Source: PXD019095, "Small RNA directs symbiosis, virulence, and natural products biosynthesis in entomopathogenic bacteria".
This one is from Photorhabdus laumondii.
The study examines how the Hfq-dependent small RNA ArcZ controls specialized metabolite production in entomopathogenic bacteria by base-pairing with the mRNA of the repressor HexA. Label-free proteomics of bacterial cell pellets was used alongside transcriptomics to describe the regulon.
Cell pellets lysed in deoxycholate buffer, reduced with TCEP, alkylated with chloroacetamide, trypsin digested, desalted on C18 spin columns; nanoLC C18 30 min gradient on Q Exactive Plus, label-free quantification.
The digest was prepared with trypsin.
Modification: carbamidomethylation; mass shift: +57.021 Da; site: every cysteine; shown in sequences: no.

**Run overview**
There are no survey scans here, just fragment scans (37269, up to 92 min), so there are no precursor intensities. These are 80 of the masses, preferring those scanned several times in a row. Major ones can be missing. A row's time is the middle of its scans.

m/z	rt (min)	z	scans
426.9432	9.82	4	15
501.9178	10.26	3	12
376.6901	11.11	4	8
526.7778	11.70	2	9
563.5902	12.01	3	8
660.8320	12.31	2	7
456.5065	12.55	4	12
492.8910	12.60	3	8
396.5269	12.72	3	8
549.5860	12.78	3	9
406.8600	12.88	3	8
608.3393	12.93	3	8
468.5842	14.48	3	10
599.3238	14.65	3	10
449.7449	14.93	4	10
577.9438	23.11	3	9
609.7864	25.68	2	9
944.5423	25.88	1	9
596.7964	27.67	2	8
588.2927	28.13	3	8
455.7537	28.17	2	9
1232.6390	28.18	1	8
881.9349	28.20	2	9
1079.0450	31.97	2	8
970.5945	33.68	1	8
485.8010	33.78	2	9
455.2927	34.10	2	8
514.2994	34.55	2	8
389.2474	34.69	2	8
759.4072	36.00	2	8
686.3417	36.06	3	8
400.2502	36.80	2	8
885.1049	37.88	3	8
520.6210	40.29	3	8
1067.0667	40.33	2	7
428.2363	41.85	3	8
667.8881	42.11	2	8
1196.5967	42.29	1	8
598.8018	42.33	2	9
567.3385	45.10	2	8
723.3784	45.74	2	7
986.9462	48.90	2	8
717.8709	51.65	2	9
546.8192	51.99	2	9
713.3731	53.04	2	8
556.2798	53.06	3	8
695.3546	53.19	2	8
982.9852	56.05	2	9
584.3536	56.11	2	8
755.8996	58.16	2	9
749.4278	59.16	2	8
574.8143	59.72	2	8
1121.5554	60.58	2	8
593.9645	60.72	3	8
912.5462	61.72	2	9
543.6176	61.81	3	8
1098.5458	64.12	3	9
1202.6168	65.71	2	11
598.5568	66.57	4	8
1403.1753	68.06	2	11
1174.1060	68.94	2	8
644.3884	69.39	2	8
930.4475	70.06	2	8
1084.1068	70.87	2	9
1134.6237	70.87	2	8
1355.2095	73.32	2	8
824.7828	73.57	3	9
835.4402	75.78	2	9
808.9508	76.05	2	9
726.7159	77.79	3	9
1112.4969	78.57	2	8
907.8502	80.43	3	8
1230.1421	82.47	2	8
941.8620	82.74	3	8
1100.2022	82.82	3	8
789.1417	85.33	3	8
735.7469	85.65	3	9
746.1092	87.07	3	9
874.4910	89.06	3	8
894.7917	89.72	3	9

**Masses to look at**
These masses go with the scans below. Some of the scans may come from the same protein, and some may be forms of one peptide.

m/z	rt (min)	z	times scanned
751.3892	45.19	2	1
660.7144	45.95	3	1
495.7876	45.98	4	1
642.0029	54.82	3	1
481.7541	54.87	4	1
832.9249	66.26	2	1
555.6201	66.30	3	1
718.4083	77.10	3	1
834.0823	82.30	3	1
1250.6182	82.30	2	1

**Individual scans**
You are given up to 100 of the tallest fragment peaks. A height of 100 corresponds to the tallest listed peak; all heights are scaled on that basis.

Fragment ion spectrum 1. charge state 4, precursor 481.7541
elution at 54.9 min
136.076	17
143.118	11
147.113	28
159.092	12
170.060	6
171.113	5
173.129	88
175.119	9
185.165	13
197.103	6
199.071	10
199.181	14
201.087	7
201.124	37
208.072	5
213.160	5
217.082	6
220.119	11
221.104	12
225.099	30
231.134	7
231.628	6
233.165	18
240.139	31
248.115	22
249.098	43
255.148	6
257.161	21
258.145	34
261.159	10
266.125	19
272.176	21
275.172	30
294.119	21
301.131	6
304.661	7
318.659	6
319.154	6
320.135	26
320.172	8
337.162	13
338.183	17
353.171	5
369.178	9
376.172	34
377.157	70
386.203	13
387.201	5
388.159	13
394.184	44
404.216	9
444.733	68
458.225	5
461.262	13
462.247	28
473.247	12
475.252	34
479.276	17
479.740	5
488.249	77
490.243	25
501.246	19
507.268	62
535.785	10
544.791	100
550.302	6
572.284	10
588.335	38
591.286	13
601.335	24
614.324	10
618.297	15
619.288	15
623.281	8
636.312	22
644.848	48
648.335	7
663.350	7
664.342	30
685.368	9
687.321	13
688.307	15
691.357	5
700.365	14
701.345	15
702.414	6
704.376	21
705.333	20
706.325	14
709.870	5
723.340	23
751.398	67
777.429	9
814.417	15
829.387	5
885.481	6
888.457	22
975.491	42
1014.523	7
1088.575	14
Marked peaks: y1 147.113; y2 275.172; y3 404.216; y4 475.252; y5 588.335; y6 751.398; y7 888.457; y7 2+ 444.733; y8 975.491; y8 2+ 488.249; y9 1088.575; y9 2+ 544.791; y10 2+ 601.335; y11 2+ 644.848; y12 3+ 473.247; b2 266.125; b3 337.162; b4 394.184; b5 507.268; b6 636.312; b6 2+ 318.659; b7 723.340; y2-H2O 257.161; y2-NH3 258.145; y3-H2O 386.203; y4-NH3 458.225; y8-NH3 2+ 479.740; y9-H2O 2+ 535.785; y12-H2O 2+ 700.365; b2-H2O 248.115; b2-NH3 249.098; b3-H2O 319.154; b3-NH3 320.135; b4-H2O 376.172; b4-NH3 377.157; b5-NH3 490.243; b6-H2O 618.297; b6-NH3 619.288; b7-H2O 705.333; b7-H2O 2+ 353.171; a5 479.276; int GL-CO 143.118; int GL 171.113; int SI-CO 173.129; int SH-CO 197.103; int ES-H2O 199.071; int AE 201.087; int SI 201.124; int ES 217.082; int SH 225.099; int HY 301.131; int ISH-H2O 320.172; int ISH 338.183; int SHY 388.159; int ISHY 501.246; imm Y 136.076; y3-H2O isotope 387.201; b7-H2O isotope 706.325
Shortlist:
* QHAGLESIISHYLAEQK (confident)
From: Glucokinase (glk, Q7N6Y0)

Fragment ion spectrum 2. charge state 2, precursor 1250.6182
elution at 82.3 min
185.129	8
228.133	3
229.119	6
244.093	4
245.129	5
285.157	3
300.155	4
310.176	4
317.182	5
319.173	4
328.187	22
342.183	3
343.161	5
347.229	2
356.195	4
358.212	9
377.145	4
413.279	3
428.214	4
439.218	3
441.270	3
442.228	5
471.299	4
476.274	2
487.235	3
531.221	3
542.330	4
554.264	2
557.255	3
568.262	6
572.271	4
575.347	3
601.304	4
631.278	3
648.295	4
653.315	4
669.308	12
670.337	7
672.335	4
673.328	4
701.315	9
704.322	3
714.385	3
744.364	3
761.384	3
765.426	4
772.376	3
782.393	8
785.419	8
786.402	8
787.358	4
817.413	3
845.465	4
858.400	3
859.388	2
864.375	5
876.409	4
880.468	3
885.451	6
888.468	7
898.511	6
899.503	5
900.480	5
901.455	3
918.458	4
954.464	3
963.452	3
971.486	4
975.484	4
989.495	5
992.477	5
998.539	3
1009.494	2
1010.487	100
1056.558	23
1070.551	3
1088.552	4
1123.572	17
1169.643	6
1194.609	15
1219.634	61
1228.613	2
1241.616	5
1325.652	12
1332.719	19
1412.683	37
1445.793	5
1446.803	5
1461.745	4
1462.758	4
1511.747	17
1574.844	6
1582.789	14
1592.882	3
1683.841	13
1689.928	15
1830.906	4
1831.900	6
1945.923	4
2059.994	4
Marked peaks: y2 310.176; y3 439.218; y4 568.262; y5 669.308; y6 782.393; y8 1010.487; y9 1123.572; y10 1194.609; y11 1325.652; y12 1412.683; y13 1511.747; y14 1582.789; y15 1683.841; y16 1830.906; y17 1945.923; y18 2059.994; b2 229.119; b3 328.187; b4 441.270; b6 670.337; b7 817.413; b8 918.458; b9 989.495; b10 1088.552; y8-H2O 992.477; b6-NH3 653.315; b9-H2O 971.486; b10-H2O 1070.551; a4 413.279; precursor-H2O 2+ 1241.616; int AI 185.129; int IN 228.133; int ML 245.129; int IPM 342.183; int IND 343.161; int NDF 377.145; int DVIN 442.228; int PMLTE 572.271; int PMLTEE 701.315; y16 isotope 1831.900
Shortlist:
* LDVINDFTAVSMAIPMLTEEYK (confident)
From: Glucokinase (glk, Q7N6Y0)

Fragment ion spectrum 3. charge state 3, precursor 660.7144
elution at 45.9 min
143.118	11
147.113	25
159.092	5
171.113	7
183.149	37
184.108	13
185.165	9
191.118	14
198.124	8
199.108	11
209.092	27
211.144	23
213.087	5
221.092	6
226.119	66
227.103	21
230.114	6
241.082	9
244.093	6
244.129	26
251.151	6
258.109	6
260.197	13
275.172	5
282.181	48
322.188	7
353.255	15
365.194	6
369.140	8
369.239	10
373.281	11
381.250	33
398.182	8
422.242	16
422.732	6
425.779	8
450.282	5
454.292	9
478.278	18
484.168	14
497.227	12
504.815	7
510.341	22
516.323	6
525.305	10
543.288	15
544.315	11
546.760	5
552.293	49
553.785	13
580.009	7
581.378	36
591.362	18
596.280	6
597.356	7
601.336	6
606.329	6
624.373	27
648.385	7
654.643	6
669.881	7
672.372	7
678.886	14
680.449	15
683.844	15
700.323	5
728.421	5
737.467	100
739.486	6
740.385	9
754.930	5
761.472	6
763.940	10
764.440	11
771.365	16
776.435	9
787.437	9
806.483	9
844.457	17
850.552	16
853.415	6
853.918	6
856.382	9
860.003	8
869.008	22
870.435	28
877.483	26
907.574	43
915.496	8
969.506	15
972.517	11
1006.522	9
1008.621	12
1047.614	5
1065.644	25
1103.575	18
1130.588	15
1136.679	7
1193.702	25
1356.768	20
Marked peaks: y1 147.113; y2 260.197; y3 373.281; y4 510.341; y5 581.378; y6 680.449; y7 737.467; y7 2+ 369.239; y8 850.552; y8 2+ 425.779; y9 907.574; y9 2+ 454.292; y10 1008.621; y10 2+ 504.815; y11 1065.644; y12 1136.679; y13 1193.702; y13 2+ 597.356; y14 1356.768; y14 2+ 678.886; y15 2+ 728.421; y16 2+ 763.940; y18 2+ 869.008; b2 244.129; b5 525.305; b6 624.373; b7 787.437; b8 844.457; b8 2+ 422.732; b9 915.496; b10 972.517; b12 1130.588; y14-H2O 2+ 669.881; y16-H2O 2+ 754.930; y18-H2O 2+ 860.003; b2-H2O 226.119; b2-NH3 227.103; int AV-CO 143.118; int AV 171.113; int PI-CO 183.149; int PI 211.144; int YG 221.092; int AGT 230.114; int HL 251.151; int PIA 282.181; int AHL 322.188; int GVAH 365.194; int PIAV 381.250; int PIAVY 544.315; int PIAVYG 601.336; y16 2+ isotope 764.440
Shortlist:
* DKPIAVYGAGTGLGVAHLIK (confident)
From: Glucokinase (glk, Q7N6Y0)
Probably co-isolated: AFPETGLMLQSK, 2+, precursor 661.34. Ions: y5 606.329; y7 776.435; y8 877.483; y9 1006.522; y10 1103.575

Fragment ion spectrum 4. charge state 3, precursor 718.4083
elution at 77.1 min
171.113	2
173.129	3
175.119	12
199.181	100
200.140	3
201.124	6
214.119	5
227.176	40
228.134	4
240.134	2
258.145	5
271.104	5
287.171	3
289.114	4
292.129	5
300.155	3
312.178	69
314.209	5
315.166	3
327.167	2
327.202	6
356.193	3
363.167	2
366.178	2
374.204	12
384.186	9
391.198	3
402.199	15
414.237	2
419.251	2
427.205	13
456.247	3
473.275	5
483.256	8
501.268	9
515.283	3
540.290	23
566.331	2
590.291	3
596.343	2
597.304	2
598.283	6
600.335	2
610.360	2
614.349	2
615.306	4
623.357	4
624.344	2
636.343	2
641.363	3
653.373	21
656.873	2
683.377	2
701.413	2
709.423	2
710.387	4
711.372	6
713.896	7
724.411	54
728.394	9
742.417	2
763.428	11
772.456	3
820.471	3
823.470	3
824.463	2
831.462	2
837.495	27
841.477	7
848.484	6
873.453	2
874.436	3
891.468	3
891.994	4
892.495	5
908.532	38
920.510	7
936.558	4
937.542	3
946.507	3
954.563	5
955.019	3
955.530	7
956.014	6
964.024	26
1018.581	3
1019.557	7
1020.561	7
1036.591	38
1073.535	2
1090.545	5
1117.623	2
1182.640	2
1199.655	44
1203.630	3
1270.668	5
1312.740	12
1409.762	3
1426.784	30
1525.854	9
Marked peaks: y1 175.119; y2 312.178; y3 427.205; y4 540.290; y5 653.373; y6 724.411; y7 837.495; y7 2+ 419.251; y8 908.532; y9 1036.591; y10 1199.655; y10 2+ 600.335; y11 1312.740; y11 2+ 656.873; y12 1426.784; y12 2+ 713.896; y13 1525.854; y13 2+ 763.428; y15 2+ 848.484; y16 2+ 891.994; y17 2+ 920.510; y18 2+ 964.024; y19 2+ 1020.561; b2 227.176; b3 314.209; b6 515.283; b9 841.477; b10 954.563; b11 1117.623; y5-NH3 636.343; y7-NH3 820.471; y9-H2O 1018.581; y9-NH3 1019.557; y12-NH3 1409.762; y18-H2O 2+ 955.019; b7-H2O 610.360; b8-H2O 709.423; b9-H2O 823.470; b10-H2O 936.558; b10-NH3 937.542; a2 199.181; int GL 171.113; int LS-CO 173.129; int NL-CO 200.140; int LS 201.124; int VN 214.119; int NL 228.134; int LSG-H2O 240.134; int LSG 258.145; int SGSG 289.114; int YQ 292.129; int GSGL 315.166; int LVN 327.202; int YQA 363.167; int LDH 366.178; int NLY 391.198; b9-H2O isotope 824.463; y16 2+ isotope 892.495
Shortlist:
* ILSGSGLVNLYQAIAILDHR (confident)
From: Glucokinase (glk, Q7N6Y0)

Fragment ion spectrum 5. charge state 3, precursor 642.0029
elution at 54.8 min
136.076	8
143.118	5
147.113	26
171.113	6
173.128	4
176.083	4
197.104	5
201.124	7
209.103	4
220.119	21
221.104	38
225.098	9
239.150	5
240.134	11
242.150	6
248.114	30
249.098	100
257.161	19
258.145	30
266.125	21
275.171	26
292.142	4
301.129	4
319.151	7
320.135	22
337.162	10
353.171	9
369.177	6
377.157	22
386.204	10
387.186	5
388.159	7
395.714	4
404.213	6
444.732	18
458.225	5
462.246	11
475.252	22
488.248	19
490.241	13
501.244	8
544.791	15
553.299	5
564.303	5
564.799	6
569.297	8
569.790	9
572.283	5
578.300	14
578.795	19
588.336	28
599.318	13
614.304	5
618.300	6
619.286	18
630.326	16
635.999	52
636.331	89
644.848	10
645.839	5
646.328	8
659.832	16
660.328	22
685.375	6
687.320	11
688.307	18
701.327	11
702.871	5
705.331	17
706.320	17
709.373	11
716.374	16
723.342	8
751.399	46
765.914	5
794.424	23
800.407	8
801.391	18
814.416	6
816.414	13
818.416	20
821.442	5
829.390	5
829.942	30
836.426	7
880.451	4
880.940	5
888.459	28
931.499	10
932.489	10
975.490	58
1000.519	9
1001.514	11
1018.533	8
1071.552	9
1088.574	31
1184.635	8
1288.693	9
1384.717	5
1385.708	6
Same neutral mass as scan 1, at another charge and at about the same time. The peaks in common include that scan's y6, y7, y7 2+, y8, y8 2+, y9, y9 2+ and y11 2+.
Marked peaks: y1 147.113; y2 275.171; y3 404.213; y4 475.252; y5 588.336; y6 751.399; y7 888.459; y7 2+ 444.732; y8 975.490; y8 2+ 488.248; y9 1088.574; y9 2+ 544.791; y11 1288.693; y11 2+ 644.848; y12 2+ 709.373; y13 2+ 765.914; y14 2+ 794.424; y15 2+ 829.942; y16 3+ 599.318; b2 266.125; b3 337.162; b7 723.342; b8 836.426; y2-H2O 257.161; y2-NH3 258.145; y3-H2O 386.204; y3-NH3 387.186; y4-NH3 458.225; y9-NH3 1071.552; y10-NH3 1184.635; b2-H2O 248.114; b2-NH3 249.098; b3-H2O 319.151; b3-NH3 320.135; b4-NH3 377.157; b5-NH3 490.241; b6-H2O 618.300; b6-NH3 619.286; b7-H2O 705.331; b7-NH3 706.320; b7-H2O 2+ 353.171; b8-H2O 818.416; b9-H2O 931.499; b9-NH3 932.489; b10-H2O 1018.533; b11-H2O 2+ 578.300; b11-NH3 2+ 578.795; b12-H2O 2+ 659.832; b12-NH3 2+ 660.328; b13-H2O 2+ 716.374; b15-H2O 2+ 816.414; b16-NH3 2+ 880.940; precursor-H2O 3+ 635.999; int GL-CO 143.118; int GL 171.113; int SI-CO 173.128; int SH-CO 197.104; int SI 201.124; int HA 209.103; int SH 225.098; int AGL 242.150; int HY 301.129; int SHY 388.159; int ISHY 501.244; imm Y 136.076; precursor-H2O 3+ isotope 636.331
Shortlist:
* QHAGLESIISHYLAEQK (confident)
From: Glucokinase (glk, Q7N6Y0)

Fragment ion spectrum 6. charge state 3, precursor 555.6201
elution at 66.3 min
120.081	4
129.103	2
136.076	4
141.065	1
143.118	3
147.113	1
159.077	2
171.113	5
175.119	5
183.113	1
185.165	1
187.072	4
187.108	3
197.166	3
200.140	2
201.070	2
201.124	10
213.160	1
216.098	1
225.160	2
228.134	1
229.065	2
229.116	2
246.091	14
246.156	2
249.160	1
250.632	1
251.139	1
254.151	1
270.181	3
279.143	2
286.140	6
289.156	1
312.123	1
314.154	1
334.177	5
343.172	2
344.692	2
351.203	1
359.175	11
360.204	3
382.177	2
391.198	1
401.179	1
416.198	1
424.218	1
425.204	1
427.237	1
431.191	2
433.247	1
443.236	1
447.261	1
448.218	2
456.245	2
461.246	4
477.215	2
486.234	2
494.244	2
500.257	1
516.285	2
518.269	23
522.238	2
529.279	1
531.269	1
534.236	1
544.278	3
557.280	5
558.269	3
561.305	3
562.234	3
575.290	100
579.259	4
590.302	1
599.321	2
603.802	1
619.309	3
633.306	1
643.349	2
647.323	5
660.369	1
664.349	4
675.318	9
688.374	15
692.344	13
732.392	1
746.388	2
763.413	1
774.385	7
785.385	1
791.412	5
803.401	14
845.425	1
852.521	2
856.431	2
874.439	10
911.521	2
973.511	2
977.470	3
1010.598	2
Marked peaks: y1 175.119; y2 246.156; y4 461.246; y5 518.269; y6 575.290; y7 688.374; y7 2+ 344.692; y8 803.401; y9 874.439; y10 973.511; b2 246.091; b3 359.175; b4 522.238; b5 579.259; b6 692.344; b7 791.412; b9 977.470; y3-NH3 343.172; y4-H2O 443.236; y5-H2O 500.257; y5-H2O 2+ 250.632; y6-H2O 557.280; y6-NH3 558.269; y6-H2O 2+ 279.143; y8-H2O 785.385; y9-H2O 856.431; b2-NH3 229.065; b5-NH3 562.234; b6-NH3 675.318; b7-NH3 774.385; b8-NH3 845.425; a4 494.244; a6 664.349; a7 763.413; int GT-H2O 141.065; int GL-CO 143.118; int GT 159.077; int GL 171.113; int LV-CO 185.165; int AD 187.072; int NL-CO 200.140; int DI-CO 201.124; int LV 213.160; int TN 216.098; int NL 228.134; int DI 229.116; int GLV 270.181; int VAD 286.140; int LYG 334.177; int NLY 391.198; int YGLV 433.247; int LYGL 447.261; int NLYG 448.218; imm Y 136.076
Shortlist:
* MNLYGLVADIGGTNAR (confident)
From: Glucokinase (glk, Q7N6Y0)

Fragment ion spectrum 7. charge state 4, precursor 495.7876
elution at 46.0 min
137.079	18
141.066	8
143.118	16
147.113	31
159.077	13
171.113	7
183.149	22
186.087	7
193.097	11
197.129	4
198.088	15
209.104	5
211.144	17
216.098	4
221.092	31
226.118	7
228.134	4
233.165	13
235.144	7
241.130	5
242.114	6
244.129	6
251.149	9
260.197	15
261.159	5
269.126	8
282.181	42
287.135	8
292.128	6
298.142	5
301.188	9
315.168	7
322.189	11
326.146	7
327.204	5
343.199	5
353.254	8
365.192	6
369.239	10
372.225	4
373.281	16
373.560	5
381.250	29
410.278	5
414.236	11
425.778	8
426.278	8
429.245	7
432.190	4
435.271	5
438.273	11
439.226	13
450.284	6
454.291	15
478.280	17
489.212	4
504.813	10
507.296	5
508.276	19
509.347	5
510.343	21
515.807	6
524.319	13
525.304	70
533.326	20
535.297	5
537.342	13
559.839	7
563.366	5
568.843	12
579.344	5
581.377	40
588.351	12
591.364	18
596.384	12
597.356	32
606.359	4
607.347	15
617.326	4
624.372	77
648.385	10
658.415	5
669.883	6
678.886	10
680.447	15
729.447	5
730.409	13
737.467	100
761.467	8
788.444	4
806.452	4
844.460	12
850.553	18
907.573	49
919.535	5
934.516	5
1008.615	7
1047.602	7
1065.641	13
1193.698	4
Same neutral mass as scan 3, in a different charge state and at about the same time. Shared peaks include that scan's y9, y9 2+, y10, y10 2+, y11, y13, y13 2+ and y14 2+.
Marked peaks: y1 147.113; y2 260.197; y3 373.281; y4 510.343; y5 581.377; y6 680.447; y7 737.467; y7 2+ 369.239; y8 850.553; y8 2+ 425.778; y9 907.573; y9 2+ 454.291; y10 1008.615; y10 2+ 504.813; y11 1065.641; y11 2+ 533.326; y12 2+ 568.843; y13 1193.698; y13 2+ 597.356; y14 2+ 678.886; b2 244.129; b5 525.304; b6 624.372; b8 844.460; y11-H2O 2+ 524.319; y12-H2O 2+ 559.839; y13-H2O 2+ 588.351; y14-H2O 2+ 669.883; b2-H2O 226.118; b5-H2O 507.296; b5-NH3 508.276; b6-H2O 606.359; b6-NH3 607.347; a6 596.384; int GT-H2O 141.066; int AV-CO 143.118; int GT 159.077; int AV 171.113; int PI-CO 183.149; int GAG 186.087; int YG-CO 193.097; int GTG-H2O 198.088; int AH 209.104; int PI 211.144; int GTG 216.098; int YG 221.092; int GLG 228.134; int HL 251.149; int PIA 282.181; int GAGT 287.135; int YGA 292.128; int AHL 322.189; int GLGV 327.204; int GVAH 365.192; int PIAV 381.250; int KPIA 410.278; int AHLI 435.271; y8 2+ isotope 426.278
Shortlist:
* DKPIAVYGAGTGLGVAHLIK (confident)
From: Glucokinase (glk, Q7N6Y0)

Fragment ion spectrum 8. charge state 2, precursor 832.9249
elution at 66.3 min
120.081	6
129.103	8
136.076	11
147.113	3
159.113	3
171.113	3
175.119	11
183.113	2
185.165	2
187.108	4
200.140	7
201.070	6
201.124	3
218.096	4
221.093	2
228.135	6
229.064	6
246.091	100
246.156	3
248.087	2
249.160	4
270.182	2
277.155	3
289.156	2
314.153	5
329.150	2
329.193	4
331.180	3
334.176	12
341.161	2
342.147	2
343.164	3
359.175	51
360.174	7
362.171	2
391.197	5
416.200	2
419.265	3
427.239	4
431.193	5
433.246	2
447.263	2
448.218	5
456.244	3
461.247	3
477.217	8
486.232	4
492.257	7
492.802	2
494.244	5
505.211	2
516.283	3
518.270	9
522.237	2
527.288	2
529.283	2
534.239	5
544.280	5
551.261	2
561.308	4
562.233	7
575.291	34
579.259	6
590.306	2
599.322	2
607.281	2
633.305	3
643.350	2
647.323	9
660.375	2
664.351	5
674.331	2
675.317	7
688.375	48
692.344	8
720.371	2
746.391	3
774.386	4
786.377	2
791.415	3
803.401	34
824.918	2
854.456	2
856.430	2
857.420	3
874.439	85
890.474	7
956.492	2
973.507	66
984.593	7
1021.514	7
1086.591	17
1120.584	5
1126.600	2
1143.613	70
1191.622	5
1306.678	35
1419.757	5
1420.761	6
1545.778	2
The same neutral mass as scan 6, in a different charge state and at about the same time. Shared peaks include scan 6's y2, y4, y5, y6, y7, y8, y9 and y10.
Marked peaks: y1 175.119; y2 246.156; y4 461.247; y5 518.270; y6 575.291; y7 688.375; y8 803.401; y9 874.439; y10 973.507; y11 1086.591; y12 1143.613; y13 1306.678; y14 1419.757; b2 246.091; b3 359.175; b4 522.237; b5 579.259; b6 692.344; b7 791.415; y8-NH3 786.377; y9-H2O 856.430; y9-NH3 857.420; b2-NH3 229.064; b3-H2O 341.161; b3-NH3 342.147; b4-NH3 505.211; b5-NH3 562.233; b6-H2O 674.331; b6-NH3 675.317; b7-NH3 774.386; a2 218.096; a3 331.180; a4 494.244; a5 551.261; a6 664.351; int GL 171.113; int NL-CO 200.140; int YG 221.093; int NL 228.135; int LY-CO 249.160; int GLV 270.182; int LY 277.155; int LYG 334.176; int DIGG 343.164; int NLY 391.197; int YGLV 433.246; int LYGL 447.263; int NLYG 448.218; imm Y 136.076; b3 isotope 360.174; y14 isotope 1420.761
Shortlist:
* MNLYGLVADIGGTNAR (confident)
From: Glucokinase (glk, Q7N6Y0)
Probably co-isolated: SVSSLAVMGLIDYPGR, 2+, precursor 832.94. Ions: b2 187.108; y3 329.193; y4 492.257; y5 607.281; y6 720.371; y8 890.474; y9 1021.514; y10 1120.584; y11 1191.622

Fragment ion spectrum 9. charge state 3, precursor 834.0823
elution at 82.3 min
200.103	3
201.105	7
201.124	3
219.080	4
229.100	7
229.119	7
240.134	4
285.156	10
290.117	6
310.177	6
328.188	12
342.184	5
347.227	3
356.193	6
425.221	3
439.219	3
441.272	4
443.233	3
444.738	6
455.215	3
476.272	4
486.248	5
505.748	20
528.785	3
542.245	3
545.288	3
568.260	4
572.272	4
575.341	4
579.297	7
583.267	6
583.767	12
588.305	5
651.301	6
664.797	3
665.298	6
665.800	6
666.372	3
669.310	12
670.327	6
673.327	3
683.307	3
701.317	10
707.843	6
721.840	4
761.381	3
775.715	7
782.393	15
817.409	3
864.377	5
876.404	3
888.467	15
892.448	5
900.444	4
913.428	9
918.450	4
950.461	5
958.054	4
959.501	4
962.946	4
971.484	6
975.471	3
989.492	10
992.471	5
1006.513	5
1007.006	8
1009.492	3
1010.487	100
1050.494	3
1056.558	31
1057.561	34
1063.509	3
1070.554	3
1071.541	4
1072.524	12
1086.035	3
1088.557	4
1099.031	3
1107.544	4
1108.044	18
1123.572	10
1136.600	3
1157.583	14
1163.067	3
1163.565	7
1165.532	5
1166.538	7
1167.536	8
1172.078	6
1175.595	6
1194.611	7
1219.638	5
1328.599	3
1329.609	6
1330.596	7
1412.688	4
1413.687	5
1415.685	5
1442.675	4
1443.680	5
Same neutral mass as scan 2, in a different charge state and at about the same time. The peaks in common include that scan's y3, y4, y5, y6, y8, y9, y10 and y12.
Marked peaks: y2 310.177; y3 439.219; y4 568.260; y5 669.310; y6 782.393; y7 913.428; y8 1010.487; y8 2+ 505.748; y9 1123.572; y10 1194.611; y12 1412.688; b2 229.119; b3 328.188; b4 441.272; b7 817.409; b8 918.450; b9 989.492; b10 1088.557; b11 1175.595; y5-H2O 651.301; y8-H2O 992.471; b8-H2O 900.444; b9-H2O 971.484; b10-H2O 1070.554; b10-NH3 1071.541; b11-H2O 1157.583; a2 201.124; int PM-CO 201.105; int SM 219.080; int PM 229.100; int SMA 290.117; int IPM 342.184; int PMLT 443.233; int PMLTE 572.272; int PMLTEE 701.317; y12 isotope 1413.687
Shortlist:
* LDVINDFTAVSMAIPMLTEEYK (confident)
From: Glucokinase (glk, Q7N6Y0)

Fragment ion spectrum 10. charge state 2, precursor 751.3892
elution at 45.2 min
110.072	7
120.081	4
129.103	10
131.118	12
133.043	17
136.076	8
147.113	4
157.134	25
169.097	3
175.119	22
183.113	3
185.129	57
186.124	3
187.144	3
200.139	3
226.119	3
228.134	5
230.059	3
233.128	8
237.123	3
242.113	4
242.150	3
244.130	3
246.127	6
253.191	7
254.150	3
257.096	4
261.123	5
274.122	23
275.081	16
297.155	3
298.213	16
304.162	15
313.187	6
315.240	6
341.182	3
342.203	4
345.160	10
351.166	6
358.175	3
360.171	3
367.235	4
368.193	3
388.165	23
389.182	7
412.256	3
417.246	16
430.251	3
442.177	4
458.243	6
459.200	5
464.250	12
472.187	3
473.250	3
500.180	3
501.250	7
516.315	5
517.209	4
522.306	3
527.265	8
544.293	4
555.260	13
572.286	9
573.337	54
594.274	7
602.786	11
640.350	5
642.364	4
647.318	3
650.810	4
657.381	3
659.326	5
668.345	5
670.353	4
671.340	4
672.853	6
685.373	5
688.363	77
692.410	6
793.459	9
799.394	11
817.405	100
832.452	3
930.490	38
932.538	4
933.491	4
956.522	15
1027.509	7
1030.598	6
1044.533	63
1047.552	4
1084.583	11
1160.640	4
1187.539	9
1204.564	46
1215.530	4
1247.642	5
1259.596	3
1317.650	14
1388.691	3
Marked peaks: y1 175.119; y2 304.162; y3 417.246; y4 516.315; y5 573.337; y6 688.363; y7 817.405; y8 930.490; y9 1044.533; y10 1204.564; y10 2+ 602.786; y11 1317.650; y11 2+ 659.326; y12 1388.691; b2 185.129; b3 298.213; b4 458.243; b5 572.286; b6 685.373; y6-H2O 670.353; y6-NH3 671.340; y7-H2O 799.394; y9-NH3 1027.509; y10-NH3 1187.539; y10-NH3 2+ 594.274; y11-NH3 2+ 650.810; b5-NH3 555.260; b6-NH3 668.345; a2 157.134; a4 430.251; a5 544.293; a6 657.381; int NL-CO 200.139; int NL 228.134; int LC-CO 246.127; int LC 274.122; int CN 275.081; int VIE 342.203; int ALC 345.160; int LCN 388.165; int ALCN 459.200; int LCNL 501.250; int CNLE 517.209; imm C(cam) 133.043
Shortlist:
* LALCNLEN(deam)GVIER (confident)
From: Glucokinase (glk, Q7N6Y0)

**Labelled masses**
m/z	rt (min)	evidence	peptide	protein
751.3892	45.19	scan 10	LALCNLEN(deam)GVIER	glk
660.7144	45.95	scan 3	DKPIAVYGAGTGLGVAHLIK	glk
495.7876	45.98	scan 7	DKPIAVYGAGTGLGVAHLIK	glk
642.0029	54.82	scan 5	QHAGLESIISHYLAEQK	glk
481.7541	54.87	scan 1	QHAGLESIISHYLAEQK	glk
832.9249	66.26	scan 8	MNLYGLVADIGGTNAR	glk
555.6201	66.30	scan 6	MNLYGLVADIGGTNAR	glk
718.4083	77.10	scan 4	ILSGSGLVNLYQAIAILDHR	glk
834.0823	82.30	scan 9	LDVINDFTAVSMAIPMLTEEYK	glk
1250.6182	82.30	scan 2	LDVINDFTAVSMAIPMLTEEYK	glk

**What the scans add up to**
- Scans 1, 2, 3, 4, 5, 6, 7, 8, 9 and 10: 6 peptides of Glucokinase (glk, Q7N6Y0). These scans cover residues 1-29, 37-53, 95-116, 127-146 and 189-208 of its 321 residues.